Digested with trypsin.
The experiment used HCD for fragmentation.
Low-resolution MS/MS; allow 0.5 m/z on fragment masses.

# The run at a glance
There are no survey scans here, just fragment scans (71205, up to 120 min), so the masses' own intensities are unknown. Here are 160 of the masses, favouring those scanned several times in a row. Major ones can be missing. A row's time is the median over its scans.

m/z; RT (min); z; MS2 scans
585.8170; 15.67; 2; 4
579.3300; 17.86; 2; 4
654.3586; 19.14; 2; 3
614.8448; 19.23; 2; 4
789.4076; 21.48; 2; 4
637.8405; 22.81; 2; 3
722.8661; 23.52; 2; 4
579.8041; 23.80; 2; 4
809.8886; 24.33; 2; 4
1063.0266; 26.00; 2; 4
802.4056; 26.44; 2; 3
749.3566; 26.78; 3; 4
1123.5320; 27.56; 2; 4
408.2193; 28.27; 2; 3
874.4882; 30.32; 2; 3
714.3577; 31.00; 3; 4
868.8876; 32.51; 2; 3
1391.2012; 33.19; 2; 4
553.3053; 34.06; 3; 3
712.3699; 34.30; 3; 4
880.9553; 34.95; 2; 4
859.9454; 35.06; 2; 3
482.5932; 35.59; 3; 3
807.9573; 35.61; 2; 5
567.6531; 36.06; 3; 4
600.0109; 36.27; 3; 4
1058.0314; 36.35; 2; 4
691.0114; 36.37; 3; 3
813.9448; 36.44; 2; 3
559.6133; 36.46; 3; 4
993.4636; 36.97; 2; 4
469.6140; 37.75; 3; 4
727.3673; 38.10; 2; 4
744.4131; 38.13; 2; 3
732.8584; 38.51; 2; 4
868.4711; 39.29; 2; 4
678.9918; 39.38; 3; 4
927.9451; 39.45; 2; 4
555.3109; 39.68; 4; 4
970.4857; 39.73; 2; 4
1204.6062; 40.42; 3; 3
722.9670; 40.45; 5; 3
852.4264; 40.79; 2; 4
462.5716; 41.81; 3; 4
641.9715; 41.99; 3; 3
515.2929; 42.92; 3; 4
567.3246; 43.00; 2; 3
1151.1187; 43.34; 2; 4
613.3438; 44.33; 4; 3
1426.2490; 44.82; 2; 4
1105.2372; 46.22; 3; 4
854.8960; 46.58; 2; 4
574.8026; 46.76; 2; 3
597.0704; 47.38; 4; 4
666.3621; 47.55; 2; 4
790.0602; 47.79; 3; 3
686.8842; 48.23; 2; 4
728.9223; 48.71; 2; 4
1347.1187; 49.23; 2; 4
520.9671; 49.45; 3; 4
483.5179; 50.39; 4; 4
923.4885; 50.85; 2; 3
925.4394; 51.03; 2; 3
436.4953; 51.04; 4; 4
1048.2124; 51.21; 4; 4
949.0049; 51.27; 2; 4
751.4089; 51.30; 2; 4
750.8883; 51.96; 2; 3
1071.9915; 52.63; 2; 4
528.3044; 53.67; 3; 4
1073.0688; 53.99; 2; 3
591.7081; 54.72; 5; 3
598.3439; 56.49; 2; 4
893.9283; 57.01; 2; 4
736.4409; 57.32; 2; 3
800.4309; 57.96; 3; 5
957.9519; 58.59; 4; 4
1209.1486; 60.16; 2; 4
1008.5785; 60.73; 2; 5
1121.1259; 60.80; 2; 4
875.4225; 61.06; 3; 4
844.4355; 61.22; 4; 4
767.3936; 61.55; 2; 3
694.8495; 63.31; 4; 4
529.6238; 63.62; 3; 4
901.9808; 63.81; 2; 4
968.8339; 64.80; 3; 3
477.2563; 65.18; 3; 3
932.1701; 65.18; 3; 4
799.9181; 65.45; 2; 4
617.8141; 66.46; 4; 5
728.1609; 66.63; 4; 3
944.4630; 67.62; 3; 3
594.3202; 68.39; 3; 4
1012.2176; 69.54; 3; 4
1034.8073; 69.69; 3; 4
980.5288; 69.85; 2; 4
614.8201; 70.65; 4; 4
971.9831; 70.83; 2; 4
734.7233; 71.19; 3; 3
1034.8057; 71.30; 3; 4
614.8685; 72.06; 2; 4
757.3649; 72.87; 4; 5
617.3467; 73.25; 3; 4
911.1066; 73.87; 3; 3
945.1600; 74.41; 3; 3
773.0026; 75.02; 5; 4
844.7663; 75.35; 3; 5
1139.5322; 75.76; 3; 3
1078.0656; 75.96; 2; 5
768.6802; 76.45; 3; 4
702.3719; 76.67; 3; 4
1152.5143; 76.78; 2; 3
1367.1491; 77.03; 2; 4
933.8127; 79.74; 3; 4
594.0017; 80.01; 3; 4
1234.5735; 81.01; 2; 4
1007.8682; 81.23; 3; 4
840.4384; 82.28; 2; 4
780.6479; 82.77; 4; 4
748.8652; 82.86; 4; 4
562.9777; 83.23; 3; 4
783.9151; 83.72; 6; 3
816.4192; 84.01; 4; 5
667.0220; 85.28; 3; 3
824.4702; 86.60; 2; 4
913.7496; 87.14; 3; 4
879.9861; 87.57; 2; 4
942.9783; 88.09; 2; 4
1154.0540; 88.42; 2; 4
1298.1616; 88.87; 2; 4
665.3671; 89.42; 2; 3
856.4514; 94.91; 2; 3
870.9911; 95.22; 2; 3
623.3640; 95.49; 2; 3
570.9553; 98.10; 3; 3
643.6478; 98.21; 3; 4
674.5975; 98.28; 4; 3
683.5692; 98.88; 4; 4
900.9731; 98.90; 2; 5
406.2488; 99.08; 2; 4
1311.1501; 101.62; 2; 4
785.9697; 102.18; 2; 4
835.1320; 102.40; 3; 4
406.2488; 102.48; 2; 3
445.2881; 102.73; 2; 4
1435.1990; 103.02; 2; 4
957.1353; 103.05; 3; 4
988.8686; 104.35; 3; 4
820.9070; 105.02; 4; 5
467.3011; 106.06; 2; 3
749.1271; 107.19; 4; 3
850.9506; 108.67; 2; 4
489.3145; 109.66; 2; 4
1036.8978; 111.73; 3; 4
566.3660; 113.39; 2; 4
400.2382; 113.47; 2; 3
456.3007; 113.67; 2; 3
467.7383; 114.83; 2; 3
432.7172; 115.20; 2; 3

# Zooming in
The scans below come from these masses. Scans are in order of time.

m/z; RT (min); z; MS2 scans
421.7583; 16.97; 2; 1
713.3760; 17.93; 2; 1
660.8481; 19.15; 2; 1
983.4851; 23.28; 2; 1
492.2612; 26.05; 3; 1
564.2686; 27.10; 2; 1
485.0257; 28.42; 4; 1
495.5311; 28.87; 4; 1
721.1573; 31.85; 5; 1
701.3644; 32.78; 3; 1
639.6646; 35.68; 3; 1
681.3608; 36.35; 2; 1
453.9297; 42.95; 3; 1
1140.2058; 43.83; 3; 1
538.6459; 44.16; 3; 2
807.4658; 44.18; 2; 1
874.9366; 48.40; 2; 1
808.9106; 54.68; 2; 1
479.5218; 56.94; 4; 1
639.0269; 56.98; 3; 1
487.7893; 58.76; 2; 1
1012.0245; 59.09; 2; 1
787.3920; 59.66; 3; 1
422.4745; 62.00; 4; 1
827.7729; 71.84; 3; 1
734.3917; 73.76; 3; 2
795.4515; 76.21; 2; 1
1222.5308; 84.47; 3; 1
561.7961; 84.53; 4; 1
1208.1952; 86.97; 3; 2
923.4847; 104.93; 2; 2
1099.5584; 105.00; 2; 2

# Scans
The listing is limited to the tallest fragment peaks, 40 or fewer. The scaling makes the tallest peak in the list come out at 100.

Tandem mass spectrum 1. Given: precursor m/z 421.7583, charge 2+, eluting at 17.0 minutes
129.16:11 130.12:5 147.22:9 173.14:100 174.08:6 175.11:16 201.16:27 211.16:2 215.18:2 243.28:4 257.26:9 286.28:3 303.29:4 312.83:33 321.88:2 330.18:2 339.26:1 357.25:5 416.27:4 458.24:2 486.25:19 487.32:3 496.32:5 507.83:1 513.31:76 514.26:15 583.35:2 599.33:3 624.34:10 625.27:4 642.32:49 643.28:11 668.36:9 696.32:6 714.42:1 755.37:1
Leading candidate: SIERPLK
Match probability: 99%
Alternative assignments: nothing close
Matched peaks: 173.14: a2 | 513.31: y4 | 642.32: y5 | 312.83: y5-H2O++ | 201.16: b2 | 486.25: b4 | 514.26: y4 13C | 129.16: y1-H2O | 643.28: y5 13C | 624.34: y5-H2O | 257.26: y4++ | 668.36: a6 | 147.22: y1 | 696.32: b6 | 357.25: y3 | 496.32: y4-NH3 | 243.28: y2-NH3 | 487.32: b4 13C | 321.88: y5++ | 330.18: b3 | 458.24: a4 | 583.35: b5 | 339.26: y3-H2O

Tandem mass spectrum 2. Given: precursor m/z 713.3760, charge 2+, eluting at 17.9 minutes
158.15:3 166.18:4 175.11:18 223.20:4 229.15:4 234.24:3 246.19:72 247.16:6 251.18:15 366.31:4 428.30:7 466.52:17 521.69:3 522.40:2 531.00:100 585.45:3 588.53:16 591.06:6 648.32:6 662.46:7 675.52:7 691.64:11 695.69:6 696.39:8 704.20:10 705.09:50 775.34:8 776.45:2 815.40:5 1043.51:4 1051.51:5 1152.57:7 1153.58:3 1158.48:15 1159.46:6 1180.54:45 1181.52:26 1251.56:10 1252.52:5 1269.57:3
Leading candidate: LHDERLSTVEAR
Match probability: 99%
Alternative assignments: nothing close
Matched peaks: 531.00: y9++ | 246.19: y2 | 1180.54: b10 | 1181.52: b10 13C | 175.11: y1 | 466.52: y8++ | 588.53: y10++ | 251.18: b2 | 1158.48: y10-NH3 | 704.20: prec-H2O++ | 1251.56: b11 | 775.34: y7 | 1152.57: a10 | 662.46: y6 | 1159.46: y10-NH3 13C | 1252.52: b11 13C | 1051.51: b9 | 366.31: b3 | 229.15: y2-NH3 | 223.20: a2 | 1043.51: y9-NH3 | 158.15: y1-NH3 | 776.45: y7 13C

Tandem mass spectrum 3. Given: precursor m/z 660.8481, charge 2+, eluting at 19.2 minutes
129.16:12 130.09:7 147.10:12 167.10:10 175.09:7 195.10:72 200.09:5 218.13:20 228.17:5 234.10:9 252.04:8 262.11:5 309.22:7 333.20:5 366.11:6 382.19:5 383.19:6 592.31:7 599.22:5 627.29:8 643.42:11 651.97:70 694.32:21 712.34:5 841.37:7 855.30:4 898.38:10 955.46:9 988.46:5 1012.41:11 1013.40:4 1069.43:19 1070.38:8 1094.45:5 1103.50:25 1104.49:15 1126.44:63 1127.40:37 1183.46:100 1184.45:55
Leading candidate: IIRNTNFEDAK
Match probability: 99%
Alternative assignments: nothing close
Matched peaks: 651.97: prec-H2O++ | 1103.50: b9 | 694.32: b6-H2O | 218.13: y2 | 1104.49: b9 13C | 147.10: y1 | 129.16: y1-H2O | 841.37: b7-H2O | 592.31: y5-NH3 | 383.19: b3 | 366.11: b3-NH3 | 333.20: y3 | 200.09: y2-H2O | 988.46: b8 | 1094.45: y9 | 712.34: b6

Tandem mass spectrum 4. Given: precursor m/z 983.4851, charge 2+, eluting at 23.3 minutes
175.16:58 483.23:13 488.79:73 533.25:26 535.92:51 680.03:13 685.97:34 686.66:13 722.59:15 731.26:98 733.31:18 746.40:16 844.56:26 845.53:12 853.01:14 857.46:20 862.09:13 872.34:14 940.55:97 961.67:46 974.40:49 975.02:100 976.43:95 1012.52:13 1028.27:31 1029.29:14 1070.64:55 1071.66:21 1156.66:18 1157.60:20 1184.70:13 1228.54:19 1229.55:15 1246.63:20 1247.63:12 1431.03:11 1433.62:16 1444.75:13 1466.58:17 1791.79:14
Leading candidate: LLQQSGTFDSRAETQER
Match probability: 90%
Alternative assignments: nothing close
Matched peaks: 976.43: y8 | 488.79: y8++ | 175.16: y1 | 974.40: prec-H2O++ | 533.25: y4 | 857.46: b8-H2O | 733.31: y6 | 1466.58: y13-NH3 | 1433.62: b13 | 872.34: y7-NH3 | 1791.79: b16 | 483.23: b4

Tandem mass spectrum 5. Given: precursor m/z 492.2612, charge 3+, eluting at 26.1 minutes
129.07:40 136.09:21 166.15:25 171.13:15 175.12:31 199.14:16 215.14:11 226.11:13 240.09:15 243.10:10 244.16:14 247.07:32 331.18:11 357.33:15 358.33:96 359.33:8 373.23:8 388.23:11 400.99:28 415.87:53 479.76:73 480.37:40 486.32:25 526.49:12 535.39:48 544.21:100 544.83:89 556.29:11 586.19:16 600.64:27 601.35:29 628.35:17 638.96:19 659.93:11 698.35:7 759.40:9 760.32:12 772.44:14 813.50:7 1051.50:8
Leading candidate: (-17.03)-QYIEKDAALERR
Match probability: 99%
Alternative assignments: nothing close
Matched peaks: 544.21: y9++ | 358.33: y6++ | 479.76: y8++ | 415.87: y7++ | 535.39: y9-H2O++ | 247.07: a2 | 175.12: y1 | 400.99: y10+++ | 600.64: y10++ | 166.15: y2++ | 486.32: prec-H2O+++ | 136.09: imm(Y) | 628.35: b5-NH3 | 760.32: b6 | 388.23: b3 | 556.29: y4-NH3 | 331.18: y2 | 698.35: y6-NH3

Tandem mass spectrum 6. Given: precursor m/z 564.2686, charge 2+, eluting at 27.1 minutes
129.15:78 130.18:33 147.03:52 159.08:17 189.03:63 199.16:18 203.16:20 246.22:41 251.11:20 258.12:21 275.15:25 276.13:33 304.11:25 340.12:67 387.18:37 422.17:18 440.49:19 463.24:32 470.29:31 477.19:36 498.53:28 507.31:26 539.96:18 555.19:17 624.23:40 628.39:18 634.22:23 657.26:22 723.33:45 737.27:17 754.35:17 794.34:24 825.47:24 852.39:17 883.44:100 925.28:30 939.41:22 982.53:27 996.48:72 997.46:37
Leading candidate: MGSEVFHHLA
Match probability: 99%
Alternative assignments: nothing close
Matched peaks: 996.48: y9 | 340.12: y3 | 189.03: b2 | 723.33: y6 | 624.23: y5 | 997.46: y9 13C | 477.19: y4 | 276.13: b3 | 463.24: b8++ | 470.29: y8++ | 925.28: b8 | 939.41: y8 | 258.12: b3-H2O | 203.16: y2 | 852.39: y7 | 555.19: prec-H2O++

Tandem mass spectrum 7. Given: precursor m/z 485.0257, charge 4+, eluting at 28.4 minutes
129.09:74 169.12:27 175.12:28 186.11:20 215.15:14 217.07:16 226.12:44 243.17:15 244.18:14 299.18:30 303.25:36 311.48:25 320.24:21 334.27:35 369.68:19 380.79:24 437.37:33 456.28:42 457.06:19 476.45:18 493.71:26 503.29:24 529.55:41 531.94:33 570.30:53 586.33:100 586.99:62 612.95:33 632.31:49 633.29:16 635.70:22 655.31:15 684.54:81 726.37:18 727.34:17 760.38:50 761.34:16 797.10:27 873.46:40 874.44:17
Leading candidate: TDKPQPVNALLKEAEKR
Match probability: 99%
Alternative assignments: nothing close
Matched peaks: 586.33: y10++ | 684.54: y12++ | 570.30: b5 | 760.38: y6 | 632.31: y5 | 529.55: y9++ | 873.46: y7 | 303.25: y2 | 334.27: b6++ | 531.94: y14+++ | 437.37: y7++ | 612.95: y16+++ | 175.12: y1 | 797.10: y14++ | 493.71: y8++ | 380.79: y6++ | 503.29: y4 | 635.70: y11++ | 476.45: b9++ | 874.44: y7 13C | 633.29: y5 13C | 761.34: y6 13C | 217.07: b2

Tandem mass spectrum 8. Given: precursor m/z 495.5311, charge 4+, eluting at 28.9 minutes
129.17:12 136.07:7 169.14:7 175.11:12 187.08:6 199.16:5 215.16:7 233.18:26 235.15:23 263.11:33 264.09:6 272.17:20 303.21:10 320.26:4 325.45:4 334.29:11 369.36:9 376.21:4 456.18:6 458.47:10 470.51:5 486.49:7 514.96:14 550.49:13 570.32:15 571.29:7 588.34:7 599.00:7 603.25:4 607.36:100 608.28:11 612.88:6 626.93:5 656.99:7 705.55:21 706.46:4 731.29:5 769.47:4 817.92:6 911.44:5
Compared with scan 7, this peptide measures about 42.02 Da heavier. The peaks in common include scan 7's b5, b6++, y1 and y2. Moved by the same mass, divided by the ion's charge: that scan's y7++ to 458.47, y8++ to 514.96, y9++ to 550.49, y10++ to 607.36, y11++ to 656.99.
Leading candidate: TDKPQPVNALLK(+42.01)EAEKR
Match probability: 60%
Alternative assignments: TDKPQPVNALLKEAEK(+42.01)R (prob. 20%)
Too few site-determining ions to place the modification firmly.
Matched peaks under the best match: 607.36: y10++ | 705.55: y12++ | 570.32: b5 | 514.96: y8++ | 550.49: y9++ | 175.11: y1 | 334.29: b6++ | 303.21: y2 | 458.47: y7++ | 656.99: y11++ | 571.29: b5 13C | 817.92: y14++ | 199.16: b2-H2O | 626.93: y16+++ | 769.47: y13++

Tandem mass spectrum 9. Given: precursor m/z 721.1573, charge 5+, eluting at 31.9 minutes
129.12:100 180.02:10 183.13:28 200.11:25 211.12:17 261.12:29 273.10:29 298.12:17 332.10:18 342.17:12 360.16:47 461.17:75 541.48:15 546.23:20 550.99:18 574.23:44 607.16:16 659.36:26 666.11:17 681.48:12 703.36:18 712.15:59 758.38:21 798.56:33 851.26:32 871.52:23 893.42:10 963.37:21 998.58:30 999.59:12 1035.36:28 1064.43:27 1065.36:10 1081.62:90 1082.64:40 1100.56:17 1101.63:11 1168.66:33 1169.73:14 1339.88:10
Leading candidate: AKPLSPEAQPKEEAKPEAEFPDEDEETRLYR picked at isotope +2
Match probability: 90%
Alternative assignments: nothing close
Matched peaks: 1081.62: y8 | 712.15: y11++ | 574.23: b11++ | 1082.64: y8 13C | 851.26: b16++ | 998.58: y16++ or b27+++ | 1035.36: y26+++ | 183.13: b2-NH3 | 1064.43: y27+++ or y8-NH3 | 200.11: b2 | 298.12: b6++ | 666.11: y16+++ | 607.16: y4 | 541.48: y8++ | 1339.88: y22++

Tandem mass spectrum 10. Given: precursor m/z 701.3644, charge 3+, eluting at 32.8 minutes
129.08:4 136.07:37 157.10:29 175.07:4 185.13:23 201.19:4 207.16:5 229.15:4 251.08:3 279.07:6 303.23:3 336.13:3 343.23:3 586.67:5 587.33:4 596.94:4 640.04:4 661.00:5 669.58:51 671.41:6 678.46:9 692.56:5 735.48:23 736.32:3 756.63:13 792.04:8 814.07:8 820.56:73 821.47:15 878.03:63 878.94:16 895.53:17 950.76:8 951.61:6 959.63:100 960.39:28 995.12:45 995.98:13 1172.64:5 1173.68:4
Leading candidate: LAYDGLNYNTYRNQIRK
Match probability: 99%
Alternative assignments: nothing close
Matched peaks: 959.63: y15++ | 820.56: y13++ | 878.03: y14++ | 669.58: y10-H2O++ | 995.12: y16++ | 136.07: imm(Y) | 157.10: a2 | 185.13: b2 | 735.48: y11++ | 678.46: y10++ | 792.04: y12++ | 596.94: y9++ | 129.08: y1-H2O | 303.23: y2

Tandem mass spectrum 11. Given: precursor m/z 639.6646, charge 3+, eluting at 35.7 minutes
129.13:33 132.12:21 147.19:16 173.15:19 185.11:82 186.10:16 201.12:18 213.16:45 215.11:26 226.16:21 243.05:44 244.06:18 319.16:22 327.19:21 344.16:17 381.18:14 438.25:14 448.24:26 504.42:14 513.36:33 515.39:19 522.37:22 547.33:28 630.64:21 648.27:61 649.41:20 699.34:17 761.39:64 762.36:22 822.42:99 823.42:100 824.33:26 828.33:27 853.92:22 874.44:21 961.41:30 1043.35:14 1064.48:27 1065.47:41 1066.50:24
Leading candidate: VGDKVEAEQSLITVEGDK
Match probability: 99%
Alternative assignments: nothing close
Matched peaks: 823.42: y15++ | 761.39: y7 | 648.27: y6 | 513.36: b10-H2O++ | 129.13: a2 or y1-H2O | 961.41: y9 | 547.33: y5 | 828.33: b8 or b16++ | 448.24: y4 | 522.37: b10++ | 319.16: y3 | 762.36: y7 13C | 874.44: y8 | 649.41: y6 13C | 699.34: b7 | 147.19: y1 | 1043.35: b10 | 381.18: y7++

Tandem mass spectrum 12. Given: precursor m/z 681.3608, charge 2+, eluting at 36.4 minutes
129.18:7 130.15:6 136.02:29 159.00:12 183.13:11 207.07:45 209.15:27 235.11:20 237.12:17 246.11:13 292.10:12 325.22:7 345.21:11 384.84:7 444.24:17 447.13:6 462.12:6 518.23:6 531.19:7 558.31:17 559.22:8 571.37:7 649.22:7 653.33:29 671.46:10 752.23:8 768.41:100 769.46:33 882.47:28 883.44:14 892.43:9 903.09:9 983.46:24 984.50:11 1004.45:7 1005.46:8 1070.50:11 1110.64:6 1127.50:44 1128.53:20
Leading candidate: AYGSTNPINVVRA
Match probability: 99%
Alternative assignments: nothing close
Matched peaks: 768.41: y7 | 207.07: a2 | 1127.50: y11 | 769.46: y7 13C | 136.02: imm(Y) | 653.33: y6-H2O | 882.47: y8 | 983.46: y9 | 235.11: b2 | 1128.53: y11 13C | 444.24: y4 | 558.31: y5 | 883.44: y8 13C | 246.11: y2 | 292.10: b3 | 1070.50: y10 | 984.50: y9 13C | 345.21: y3 | 671.46: y6 | 559.22: y5 13C | 384.84: y7++ | 462.12: b5-H2O | 1110.64: y11-NH3

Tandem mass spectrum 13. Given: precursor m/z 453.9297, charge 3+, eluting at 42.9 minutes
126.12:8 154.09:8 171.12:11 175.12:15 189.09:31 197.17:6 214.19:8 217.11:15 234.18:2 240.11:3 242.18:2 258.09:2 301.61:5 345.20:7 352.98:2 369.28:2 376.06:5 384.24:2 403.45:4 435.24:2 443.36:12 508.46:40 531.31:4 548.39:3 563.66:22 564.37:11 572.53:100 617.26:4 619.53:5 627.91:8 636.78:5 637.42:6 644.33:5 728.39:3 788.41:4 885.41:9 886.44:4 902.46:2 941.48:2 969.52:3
Leading candidate: SEQLPTRLFIR
Match probability: 99%
Alternative assignments: nothing close
Matched peaks: 572.53: y9++ | 508.46: y8++ | 189.09: a2 | 563.66: y9-H2O++ | 217.11: b2 | 175.12: y1 | 885.41: y7-NH3 | 627.91: y10-H2O++ | 345.20: b3 | 636.78: y10++ | 886.44: y7-NH3 13C | 531.31: y4-NH3 | 403.45: y6++ | 548.39: y4 | 352.98: y5++ | 435.24: y3 | 902.46: y7

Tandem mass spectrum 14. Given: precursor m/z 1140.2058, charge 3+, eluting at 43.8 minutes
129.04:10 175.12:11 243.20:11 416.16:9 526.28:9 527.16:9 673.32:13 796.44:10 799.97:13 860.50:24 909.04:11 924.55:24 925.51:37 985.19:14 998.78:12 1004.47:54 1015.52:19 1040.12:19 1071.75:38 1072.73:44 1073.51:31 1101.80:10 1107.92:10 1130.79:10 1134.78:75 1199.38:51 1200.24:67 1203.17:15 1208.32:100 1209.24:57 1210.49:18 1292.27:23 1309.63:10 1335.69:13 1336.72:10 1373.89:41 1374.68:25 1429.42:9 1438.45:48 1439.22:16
Leading candidate: SDVNKEYYTQNMEREISNSDGTRPVGMLGK
Match probability: 90%
Alternative assignments: nothing close
Matched peaks: 1438.45: y25++ | 1072.73: b28+++ | 1373.89: y24++ | 1292.27: y23++ | 1015.52: y10 | 1040.12: y27+++ | 1210.49: b10-H2O or y22++ | 673.32: b6 | 175.12: a2 | 909.04: y17++ | 1130.79: y11 | 129.04: y1-H2O | 1101.80: b18++ | 416.16: b4 | 1429.42: y25-H2O++ | 526.28: b5-H2O

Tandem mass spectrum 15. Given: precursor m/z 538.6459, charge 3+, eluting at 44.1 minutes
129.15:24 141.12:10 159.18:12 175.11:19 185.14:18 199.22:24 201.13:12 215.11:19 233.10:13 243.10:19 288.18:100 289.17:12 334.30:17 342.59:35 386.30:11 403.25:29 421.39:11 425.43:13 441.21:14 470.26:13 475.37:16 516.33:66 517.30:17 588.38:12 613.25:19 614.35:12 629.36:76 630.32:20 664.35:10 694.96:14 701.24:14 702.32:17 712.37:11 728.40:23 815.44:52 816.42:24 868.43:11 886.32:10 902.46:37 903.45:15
Leading candidate: LEKQNVSSVIIDLR
Match probability: 95%
Alternative assignments: nothing close
Matched peaks: 288.18: y2 | 629.36: y5 | 516.33: y4 | 815.44: y7 | 902.46: y8 | 403.25: y3 | 816.42: y7 13C | 728.40: y6 | 630.32: y5 13C | 243.10: b2 | 215.11: a2 | 175.11: y1 | 613.25: b5 | 517.30: y4 13C | 903.45: y8 13C | 712.37: b6 | 868.43: b8-H2O | 664.35: b12++ | 886.32: b8

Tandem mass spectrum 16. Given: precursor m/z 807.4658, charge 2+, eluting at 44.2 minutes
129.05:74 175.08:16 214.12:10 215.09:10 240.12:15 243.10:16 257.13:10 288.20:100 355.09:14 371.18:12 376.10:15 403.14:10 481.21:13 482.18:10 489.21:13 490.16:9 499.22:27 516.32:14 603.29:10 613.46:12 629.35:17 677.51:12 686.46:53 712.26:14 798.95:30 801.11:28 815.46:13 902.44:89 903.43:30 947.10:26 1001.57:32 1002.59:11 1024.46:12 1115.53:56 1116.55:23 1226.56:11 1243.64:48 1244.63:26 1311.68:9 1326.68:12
The same neutral mass as scan 15, in a different charge state and at about the same time. Shared peaks include scan 15's b6, y1, y2, y3, y4, y5, y7 and y8.
Leading candidate: LEKQNVSSVIIDLR
Match probability: 90%
Alternative assignments: LEKQNVSSIVIDLR (prob. 10%)
More than one peptide fits the precursor and some of the fragments.
Matched peaks under the best match: 288.20: y2 | 902.44: y8 | 1115.53: y10 | 686.46: y12++ | 1243.64: y11 | 1001.57: y9 | 903.43: y8 13C | 499.22: b4 | 1244.63: y11 13C | 1116.55: y10 13C | 629.35: y5 | 243.10: b2 | 175.08: y1 | 516.32: y4 | 712.26: b6 | 481.21: b4-H2O | 815.46: y7 | 613.46: y11-H2O++ or b5 | 371.18: b3 | 1326.68: b12 | 677.51: y12-H2O++ | 1002.59: y9 13C | 1226.56: y11-NH3 | 403.14: y3

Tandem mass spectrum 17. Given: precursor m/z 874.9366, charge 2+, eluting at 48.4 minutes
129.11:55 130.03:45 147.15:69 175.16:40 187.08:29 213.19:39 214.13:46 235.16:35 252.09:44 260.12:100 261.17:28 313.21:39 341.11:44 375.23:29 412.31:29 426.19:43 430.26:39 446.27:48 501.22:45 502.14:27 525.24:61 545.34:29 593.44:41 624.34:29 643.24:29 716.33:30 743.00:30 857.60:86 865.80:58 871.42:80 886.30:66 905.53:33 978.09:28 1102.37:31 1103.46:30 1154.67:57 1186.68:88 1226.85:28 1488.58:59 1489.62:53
Leading candidate: RNDDNTWTVTVADLK picked at isotope +1
Match probability: 99%
Alternative assignments: nothing close
Matched peaks: 260.12: y2 | 147.15: y1 | 1488.58: b13 | 865.80: prec-H2O++ | 129.11: a1 or y1-H2O | 1489.62: b13 13C | 446.27: y4 | 501.22: b4 | 1102.37: b9 | 716.33: b6 | 375.23: y3 | 624.34: y11++ | 545.34: y5

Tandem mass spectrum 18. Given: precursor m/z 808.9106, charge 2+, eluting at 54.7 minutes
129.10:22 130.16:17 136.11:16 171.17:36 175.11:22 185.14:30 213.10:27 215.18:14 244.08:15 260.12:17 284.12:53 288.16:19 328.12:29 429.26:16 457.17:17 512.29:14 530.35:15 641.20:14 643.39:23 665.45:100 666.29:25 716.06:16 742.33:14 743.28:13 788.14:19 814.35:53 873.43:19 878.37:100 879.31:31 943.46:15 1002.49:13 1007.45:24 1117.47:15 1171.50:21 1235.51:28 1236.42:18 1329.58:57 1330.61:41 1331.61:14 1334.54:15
Leading candidate: WTPDDEMVLNKLR
Match probability: 99%
Alternative assignments: nothing close
Matched peaks: 665.45: y11++ or b11++ | 1329.58: y11 or b11 | 643.39: y5 | 175.11: y1 | 288.16: y2 or b2 | 873.43: y7 | 260.12: a2 | 716.06: y12++ | 1117.47: y9 | 530.35: y4 | 512.29: y4-H2O | 742.33: y6 | 1002.49: y8

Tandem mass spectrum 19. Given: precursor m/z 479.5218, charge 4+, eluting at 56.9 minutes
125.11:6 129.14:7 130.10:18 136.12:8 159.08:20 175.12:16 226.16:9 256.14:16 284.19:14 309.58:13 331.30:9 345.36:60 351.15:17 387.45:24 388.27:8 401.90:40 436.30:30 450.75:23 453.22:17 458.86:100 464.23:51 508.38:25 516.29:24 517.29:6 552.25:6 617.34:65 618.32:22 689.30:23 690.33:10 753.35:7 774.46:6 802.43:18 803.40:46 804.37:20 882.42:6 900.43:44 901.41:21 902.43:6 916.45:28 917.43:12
Leading candidate: RGHIPGALNVPWTELVR
Match probability: 99%
Alternative assignments: nothing close
Matched peaks: 458.86: b9++ | 617.34: y5 | 345.36: b7++ | 464.23: b4 | 803.40: y6 | 900.43: y7 | 401.90: b8++ | 916.45: b9 | 508.38: b10++ | 516.29: y4 | 689.30: b7 | 901.41: y7 13C | 804.37: y6 13C | 159.08: imm(W) | 802.43: b8 | 351.15: b3 | 256.14: y2-H2O | 175.12: y1 | 309.58: b6++ or y5++ | 917.43: b9 13C | 690.33: b7 13C | 129.14: a1 | 517.29: y4 13C | 882.42: y7-H2O

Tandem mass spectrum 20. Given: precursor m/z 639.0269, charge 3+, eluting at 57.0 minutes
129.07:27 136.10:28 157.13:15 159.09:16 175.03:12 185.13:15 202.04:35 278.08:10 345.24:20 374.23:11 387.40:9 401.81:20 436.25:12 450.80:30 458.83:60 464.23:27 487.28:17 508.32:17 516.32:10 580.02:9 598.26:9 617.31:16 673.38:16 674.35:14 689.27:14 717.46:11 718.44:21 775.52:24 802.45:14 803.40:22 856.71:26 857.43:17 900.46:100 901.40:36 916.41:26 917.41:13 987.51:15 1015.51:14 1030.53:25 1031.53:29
The same neutral mass as scan 19, in a different charge state and at about the same time. The peaks in common include that scan's b9, b9++, b10++, y1, y4, y5, y6 and y7.
Leading candidate: RGHIPGALNVPWTELVR
Match probability: 99%
Alternative assignments: nothing close
Matched peaks: 900.46: y7 | 458.83: b9++ | 901.40: y7 13C | 450.80: y7++ | 129.07: a1 | 464.23: b4 | 916.41: b9 | 803.40: y6 | 345.24: b7++ | 401.81: b8++ | 508.32: b10++ | 159.09: imm(W) | 617.31: y5 | 157.13: y1-H2O | 802.45: b8 | 689.27: b7 | 1015.51: b10 | 917.41: b9 13C | 436.25: a4 | 175.03: y1 | 717.46: y13-H2O++ | 516.32: y4

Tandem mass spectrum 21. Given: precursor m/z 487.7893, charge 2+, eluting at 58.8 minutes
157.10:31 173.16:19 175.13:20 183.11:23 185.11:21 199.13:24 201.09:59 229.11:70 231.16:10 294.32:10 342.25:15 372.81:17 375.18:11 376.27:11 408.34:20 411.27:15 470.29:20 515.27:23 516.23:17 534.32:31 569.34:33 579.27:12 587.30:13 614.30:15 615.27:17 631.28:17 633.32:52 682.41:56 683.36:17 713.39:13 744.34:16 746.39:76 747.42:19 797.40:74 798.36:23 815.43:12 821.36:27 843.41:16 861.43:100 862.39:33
Leading candidate: IDIVRM(+15.99)VL
Match probability: 99%
Alternative assignments: nothing close
Matched peaks: 861.43: y7 | 746.39: y6 | 229.11: b2 | 201.09: a2 | 633.32: y5 | 862.39: y7 13C | 534.32: y4 | 747.42: y6 13C | 372.81: b6++ | 615.27: y5-H2O | 843.41: b7 | 744.34: b6 | 342.25: b3 | 579.27: b5-H2O | 815.43: a7 | 231.16: y2

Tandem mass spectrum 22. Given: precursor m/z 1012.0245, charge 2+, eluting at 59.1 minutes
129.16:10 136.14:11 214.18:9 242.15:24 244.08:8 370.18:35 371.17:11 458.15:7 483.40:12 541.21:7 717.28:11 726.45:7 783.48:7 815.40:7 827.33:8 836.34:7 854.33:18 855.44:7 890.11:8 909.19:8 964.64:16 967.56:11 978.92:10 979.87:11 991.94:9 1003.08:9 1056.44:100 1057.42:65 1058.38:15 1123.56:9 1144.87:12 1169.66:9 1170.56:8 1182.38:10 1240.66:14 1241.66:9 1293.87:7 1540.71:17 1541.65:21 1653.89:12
Leading candidate: LQQLGGGEAIPLEGREENI
Match probability: 90%
Alternative assignments: nothing close
Matched peaks: 1056.44: y9 | 1057.42: y9 13C | 370.18: b3 | 242.15: b2 | 854.33: b9 | 1540.71: y15 | 1240.66: y11 | 483.40: b4 | 1653.89: y16 | 717.28: y6 | 967.56: b10 | 371.17: b3 13C | 1169.66: y10 | 1003.08: prec-H2O++ | 214.18: a2 | 1241.66: y11 13C | 1170.56: y10 13C | 827.33: y16++ | 855.44: b9 13C | 783.48: b8 | 836.34: b9-H2O

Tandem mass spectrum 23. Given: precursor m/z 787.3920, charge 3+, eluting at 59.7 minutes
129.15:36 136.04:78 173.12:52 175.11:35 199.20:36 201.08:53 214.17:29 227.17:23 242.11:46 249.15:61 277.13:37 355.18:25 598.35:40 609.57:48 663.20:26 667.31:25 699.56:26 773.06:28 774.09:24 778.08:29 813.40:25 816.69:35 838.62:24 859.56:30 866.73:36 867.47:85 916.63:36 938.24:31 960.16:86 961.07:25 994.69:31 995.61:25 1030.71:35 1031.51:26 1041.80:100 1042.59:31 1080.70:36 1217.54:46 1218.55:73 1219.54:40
Leading candidate: YLYSVTSPDDSLRQATDSALR picked at isotope +2
Match probability: 98%
Alternative assignments: nothing close
Matched peaks: 1041.80: y19++ | 960.16: y18++ | 136.04: imm(Y) | 249.15: a2 | 609.57: y11++ | 1217.54: y11 | 277.13: b2 | 866.73: y16++ | 916.63: y17++ | 816.69: y15++ | 175.11: y1 | 773.06: y14++ | 813.40: b14++ | 667.31: y12++

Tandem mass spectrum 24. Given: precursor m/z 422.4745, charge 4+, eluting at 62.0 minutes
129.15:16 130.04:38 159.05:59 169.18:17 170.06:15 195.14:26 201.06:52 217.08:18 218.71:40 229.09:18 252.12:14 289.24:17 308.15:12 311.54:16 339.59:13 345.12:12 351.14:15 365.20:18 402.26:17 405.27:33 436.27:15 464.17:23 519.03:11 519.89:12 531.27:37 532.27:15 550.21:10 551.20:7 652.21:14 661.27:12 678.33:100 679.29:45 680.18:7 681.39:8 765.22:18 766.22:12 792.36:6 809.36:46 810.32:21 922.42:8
Leading candidate: LGHGVWDLMFERVK
Match probability: 99%
Alternative assignments: nothing close
Matched peaks: 678.33: y5 | 159.05: imm(W) | 809.36: y6 | 679.29: y5 13C | 130.04: y1-NH3 | 531.27: y4 | 405.27: y6++ | 464.17: b5 | 810.32: y6 13C | 765.22: b7 | 365.20: b4 | 229.09: y2-NH3 | 402.26: y3 | 129.15: y1-H2O | 532.27: y4 13C | 339.59: y5++ | 308.15: b3 | 661.27: y5-NH3 | 766.22: b7 13C | 922.42: y7 | 681.39: y11-H2O++ | 792.36: y6-NH3

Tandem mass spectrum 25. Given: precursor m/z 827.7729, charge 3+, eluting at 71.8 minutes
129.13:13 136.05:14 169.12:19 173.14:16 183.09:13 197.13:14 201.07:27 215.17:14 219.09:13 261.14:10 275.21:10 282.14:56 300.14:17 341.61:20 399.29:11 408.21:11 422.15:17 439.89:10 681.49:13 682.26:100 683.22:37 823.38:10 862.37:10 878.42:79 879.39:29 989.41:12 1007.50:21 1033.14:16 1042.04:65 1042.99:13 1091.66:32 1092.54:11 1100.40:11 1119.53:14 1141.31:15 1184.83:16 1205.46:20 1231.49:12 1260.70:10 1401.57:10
Leading candidate: ISVVGIYRNEETLEPVPYFQK
Match probability: 99%
Alternative assignments: nothing close
Matched peaks: 682.26: y5 | 878.42: y7 | 1042.04: y17++ | 282.14: b3-H2O | 683.22: y5 13C | 1091.66: y18++ | 879.39: y7 13C | 201.07: b2 | 1007.50: y8 | 341.61: y5++ | 300.14: b3 | 422.15: y3 | 1184.83: y20++ | 173.14: a2 | 1033.14: y17-H2O++ | 1141.31: y19++ | 136.05: imm(Y) | 183.09: b2-H2O | 681.49: b12++ | 989.41: y8-H2O | 399.29: b4 | 275.21: y2 | 439.89: y7++ | 1260.70: b11

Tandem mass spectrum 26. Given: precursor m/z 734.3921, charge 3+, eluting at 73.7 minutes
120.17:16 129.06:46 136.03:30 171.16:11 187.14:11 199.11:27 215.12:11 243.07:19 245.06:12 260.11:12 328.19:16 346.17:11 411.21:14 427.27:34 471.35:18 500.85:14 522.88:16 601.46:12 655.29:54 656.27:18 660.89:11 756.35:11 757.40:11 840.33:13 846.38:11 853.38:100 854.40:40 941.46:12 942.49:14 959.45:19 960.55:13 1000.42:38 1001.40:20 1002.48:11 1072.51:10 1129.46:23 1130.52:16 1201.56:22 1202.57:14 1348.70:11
Leading candidate: MKTKLN(+0.98)ELLEFPTPFTYK
Match probability: 95%
Alternative assignments: nothing close
Matched peaks: 853.38: y7 | 655.29: y5 | 129.06: y1-H2O | 854.40: y7 13C | 1000.42: y8 | 427.27: y7++ | 136.03: imm(Y) | 1129.46: y9 | 1201.56: b10 | 1001.40: y8 13C | 243.07: b2-NH3 | 959.45: b8 | 471.35: b8-H2O++ or b4-H2O | 656.27: y5 13C | 1130.52: y9 13C | 120.17: imm(F) | 328.19: y5++ | 1202.57: b10 13C | 500.85: y8++ | 942.49: b8-NH3 | 411.21: y3 | 960.55: b8 13C | 260.11: b2 | 245.06: b4++ | 601.46: b10++ | 941.46: b8-H2O | 756.35: y6 | 1348.70: b11 | 846.38: b7 | 1072.51: b9

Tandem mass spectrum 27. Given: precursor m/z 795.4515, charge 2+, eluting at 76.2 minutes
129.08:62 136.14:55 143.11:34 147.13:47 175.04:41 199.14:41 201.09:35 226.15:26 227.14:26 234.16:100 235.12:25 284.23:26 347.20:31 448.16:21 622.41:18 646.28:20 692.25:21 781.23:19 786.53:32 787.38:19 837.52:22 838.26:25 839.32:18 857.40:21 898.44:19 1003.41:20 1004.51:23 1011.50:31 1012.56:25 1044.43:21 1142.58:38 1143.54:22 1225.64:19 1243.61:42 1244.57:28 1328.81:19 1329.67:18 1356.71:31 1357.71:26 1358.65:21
Leading candidate: GIIELSRELMTISK
Match probability: 98%
Alternative assignments: nothing close
Matched peaks: 234.16: y2 | 129.08: y1-H2O | 147.13: y1 | 1243.61: b11 | 1142.58: b10 | 143.11: a2 | 786.53: prec-H2O++ | 1356.71: b12 | 1011.50: b9 | 347.20: y3 | 1244.57: b11 13C | 284.23: b3 | 1357.71: b12 13C | 1012.56: b9 13C | 1143.54: b10 13C | 692.25: y6 | 448.16: y4 | 898.44: b8 | 1225.64: b11-H2O | 622.41: b11++

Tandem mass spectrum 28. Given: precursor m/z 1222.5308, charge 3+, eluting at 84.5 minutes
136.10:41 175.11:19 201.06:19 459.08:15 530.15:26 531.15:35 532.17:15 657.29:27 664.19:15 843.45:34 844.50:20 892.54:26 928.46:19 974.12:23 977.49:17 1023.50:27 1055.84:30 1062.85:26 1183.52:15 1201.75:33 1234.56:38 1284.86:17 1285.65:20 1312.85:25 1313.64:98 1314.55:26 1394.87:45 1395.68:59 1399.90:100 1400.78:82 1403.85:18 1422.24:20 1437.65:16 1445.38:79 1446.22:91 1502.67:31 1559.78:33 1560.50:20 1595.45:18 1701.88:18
Leading candidate: unknown

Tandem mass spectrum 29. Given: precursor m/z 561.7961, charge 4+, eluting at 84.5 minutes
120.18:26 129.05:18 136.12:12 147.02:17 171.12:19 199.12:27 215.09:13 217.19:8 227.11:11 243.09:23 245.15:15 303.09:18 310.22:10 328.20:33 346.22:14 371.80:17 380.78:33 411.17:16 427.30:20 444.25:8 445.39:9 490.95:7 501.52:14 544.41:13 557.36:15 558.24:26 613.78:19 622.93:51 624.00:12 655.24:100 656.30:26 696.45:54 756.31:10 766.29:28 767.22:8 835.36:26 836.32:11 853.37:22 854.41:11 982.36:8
Compared with scan 26, the neutral mass is about 43.00 Da heavier. The peaks in common include that scan's y3, y5, y5++, y6, y7 and y7++. Shifted by that mass, divided by the ion's charge: that scan's b10++ to 622.93.
Leading candidate: (+27.99)-M(+15.99)KTKLNELLEFPTPFTYK
Match probability: 75%
Alternative assignments: M(+15.99)KT(+27.99)KLNELLEFPTPFTYK (prob. 10%)
Too few site-determining ions to place the modification firmly.
Matched peaks under the best match: 655.24: y5 | 696.45: b11++ | 622.93: b10++ | 328.20: y5++ | 380.78: b6++ | 656.30: y5 13C | 558.24: y4 | 853.37: y7 | 427.30: y7++ | 129.05: y1-H2O | 147.02: y1 | 411.17: y3 | 136.12: imm(Y) | 854.41: y7 13C | 756.31: y6 | 310.22: y2 | 445.39: b7++ | 982.36: y8-H2O | 490.95: b12-H2O+++

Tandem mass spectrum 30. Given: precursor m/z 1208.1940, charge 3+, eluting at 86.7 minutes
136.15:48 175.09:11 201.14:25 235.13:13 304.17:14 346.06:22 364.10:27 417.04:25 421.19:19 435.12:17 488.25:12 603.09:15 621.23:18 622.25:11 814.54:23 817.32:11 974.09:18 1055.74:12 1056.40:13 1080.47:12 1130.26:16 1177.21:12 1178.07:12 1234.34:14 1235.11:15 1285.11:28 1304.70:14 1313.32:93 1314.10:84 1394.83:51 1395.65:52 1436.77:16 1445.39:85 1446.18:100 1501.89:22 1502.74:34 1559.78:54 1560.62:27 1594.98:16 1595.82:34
Leading candidate: EAYAADITYGTNNEYGFDYLRDNMAFSPEER
Match probability: 99%
Alternative assignments: nothing close
Matched peaks: 1313.32: y22++ | 1445.39: y24++ | 1394.83: y23++ or b24++ | 136.15: imm(Y) | 1595.82: b28++ | 364.10: b3 | 417.04: b4-H2O | 201.14: b2 | 814.54: y13++ | 346.06: b3-H2O | 1501.89: y25++ | 974.09: y16++ | 621.23: b6 | 435.12: b4 | 1594.98: y27++ | 603.09: b6-H2O | 304.17: y2 | 1234.34: y20++ | 1080.47: y9 | 1177.21: y19++ | 1055.74: y17++ | 488.25: b5-H2O | 175.09: y1

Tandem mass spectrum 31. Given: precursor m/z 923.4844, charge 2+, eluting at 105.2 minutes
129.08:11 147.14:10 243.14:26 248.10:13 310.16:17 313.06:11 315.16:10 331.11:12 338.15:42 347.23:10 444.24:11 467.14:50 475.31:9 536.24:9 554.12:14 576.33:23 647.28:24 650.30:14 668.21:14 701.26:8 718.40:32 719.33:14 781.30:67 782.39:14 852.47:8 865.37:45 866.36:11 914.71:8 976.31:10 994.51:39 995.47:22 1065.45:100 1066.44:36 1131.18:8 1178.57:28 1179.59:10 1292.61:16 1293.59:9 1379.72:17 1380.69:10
Leading candidate: (-17.03)-QLIESNIAEFAATQVTK
Match probability: 99%
Alternative assignments: nothing close
Matched peaks: 1065.45: y10 | 781.30: b7 | 467.14: b4 | 865.37: y8 | 338.15: b3 | 994.51: y9 | 1066.44: y10 13C | 718.40: y7 | 1178.57: y11 | 647.28: y6 | 576.33: y5 | 995.47: y9 13C | 310.16: a3 | 1379.72: y13 | 1292.61: y12 | 668.21: b6 | 554.12: b5 | 719.33: y7 13C | 650.30: b6-H2O | 782.39: b7 13C | 248.10: y2 | 866.36: y8 13C | 129.08: y1-H2O | 1380.69: y13 13C | 1179.59: y11 13C | 347.23: y3 | 147.14: y1 | 475.31: y4 | 1293.59: y12 13C | 536.24: b5-H2O | 852.47: b8 | 914.71: prec-H2O++ | 701.26: y7-NH3

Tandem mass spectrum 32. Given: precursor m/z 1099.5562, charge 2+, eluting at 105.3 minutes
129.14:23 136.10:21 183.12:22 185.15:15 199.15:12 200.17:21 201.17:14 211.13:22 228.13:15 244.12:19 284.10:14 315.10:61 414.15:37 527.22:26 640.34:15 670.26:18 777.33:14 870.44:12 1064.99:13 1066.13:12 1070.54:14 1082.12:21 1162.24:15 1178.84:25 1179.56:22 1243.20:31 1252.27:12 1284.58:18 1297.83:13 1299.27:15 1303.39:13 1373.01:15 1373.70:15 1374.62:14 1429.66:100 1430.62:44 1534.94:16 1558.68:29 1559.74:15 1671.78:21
Leading candidate: DQAVLIEPFDTVTVQGFYR
Match probability: 99%
Alternative assignments: nothing close
Matched peaks: 1429.66: y12 | 315.10: b3 | 1430.62: y12 13C | 414.15: b4 | 1558.68: y13 | 527.22: b5 | 136.10: imm(Y) | 1671.78: y14 | 244.12: b2 | 670.26: y5 | 640.34: b6 | 1559.74: y13 13C | 1070.54: y9 | 870.44: y7

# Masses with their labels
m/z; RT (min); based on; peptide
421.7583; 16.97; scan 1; SIERPLK
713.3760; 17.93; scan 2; LHDERLSTVEAR
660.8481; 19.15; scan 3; IIRNTNFEDAK
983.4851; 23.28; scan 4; LLQQSGTFDSRAETQER
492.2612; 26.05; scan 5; (-17.03)-QYIEKDAALERR
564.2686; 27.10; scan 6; MGSEVFHHLA
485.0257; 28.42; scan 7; TDKPQPVNALLKEAEKR
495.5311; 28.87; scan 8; TDKPQPVNALLK(+42.01)EAEKR (uncertain)
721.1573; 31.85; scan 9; AKPLSPEAQPKEEAKPEAEFPDEDEETRLYR picked at isotope +2
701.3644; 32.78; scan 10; LAYDGLNYNTYRNQIRK
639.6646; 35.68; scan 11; VGDKVEAEQSLITVEGDK
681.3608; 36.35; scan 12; AYGSTNPINVVRA
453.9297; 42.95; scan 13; SEQLPTRLFIR
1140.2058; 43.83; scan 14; SDVNKEYYTQNMEREISNSDGTRPVGMLGK
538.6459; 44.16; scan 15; LEKQNVSSVIIDLR
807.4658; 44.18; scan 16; LEKQNVSSVIIDLR
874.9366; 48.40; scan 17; RNDDNTWTVTVADLK picked at isotope +1
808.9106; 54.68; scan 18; WTPDDEMVLNKLR
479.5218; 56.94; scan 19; RGHIPGALNVPWTELVR
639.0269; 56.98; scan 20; RGHIPGALNVPWTELVR
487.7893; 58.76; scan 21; IDIVRM(+15.99)VL
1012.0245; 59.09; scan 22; LQQLGGGEAIPLEGREENI
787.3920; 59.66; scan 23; YLYSVTSPDDSLRQATDSALR picked at isotope +2
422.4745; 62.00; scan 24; LGHGVWDLMFERVK
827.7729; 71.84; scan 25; ISVVGIYRNEETLEPVPYFQK
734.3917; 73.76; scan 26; MKTKLN(+0.98)ELLEFPTPFTYK
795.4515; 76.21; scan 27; GIIELSRELMTISK
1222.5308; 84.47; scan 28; unknown
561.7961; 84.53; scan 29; (+27.99)-M(+15.99)KTKLNELLEFPTPFTYK (site uncertain)
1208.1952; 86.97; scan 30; EAYAADITYGTNNEYGFDYLRDNMAFSPEER
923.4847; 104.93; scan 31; (-17.03)-QLIESNIAEFAATQVTK
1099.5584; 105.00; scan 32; DQAVLIEPFDTVTVQGFYR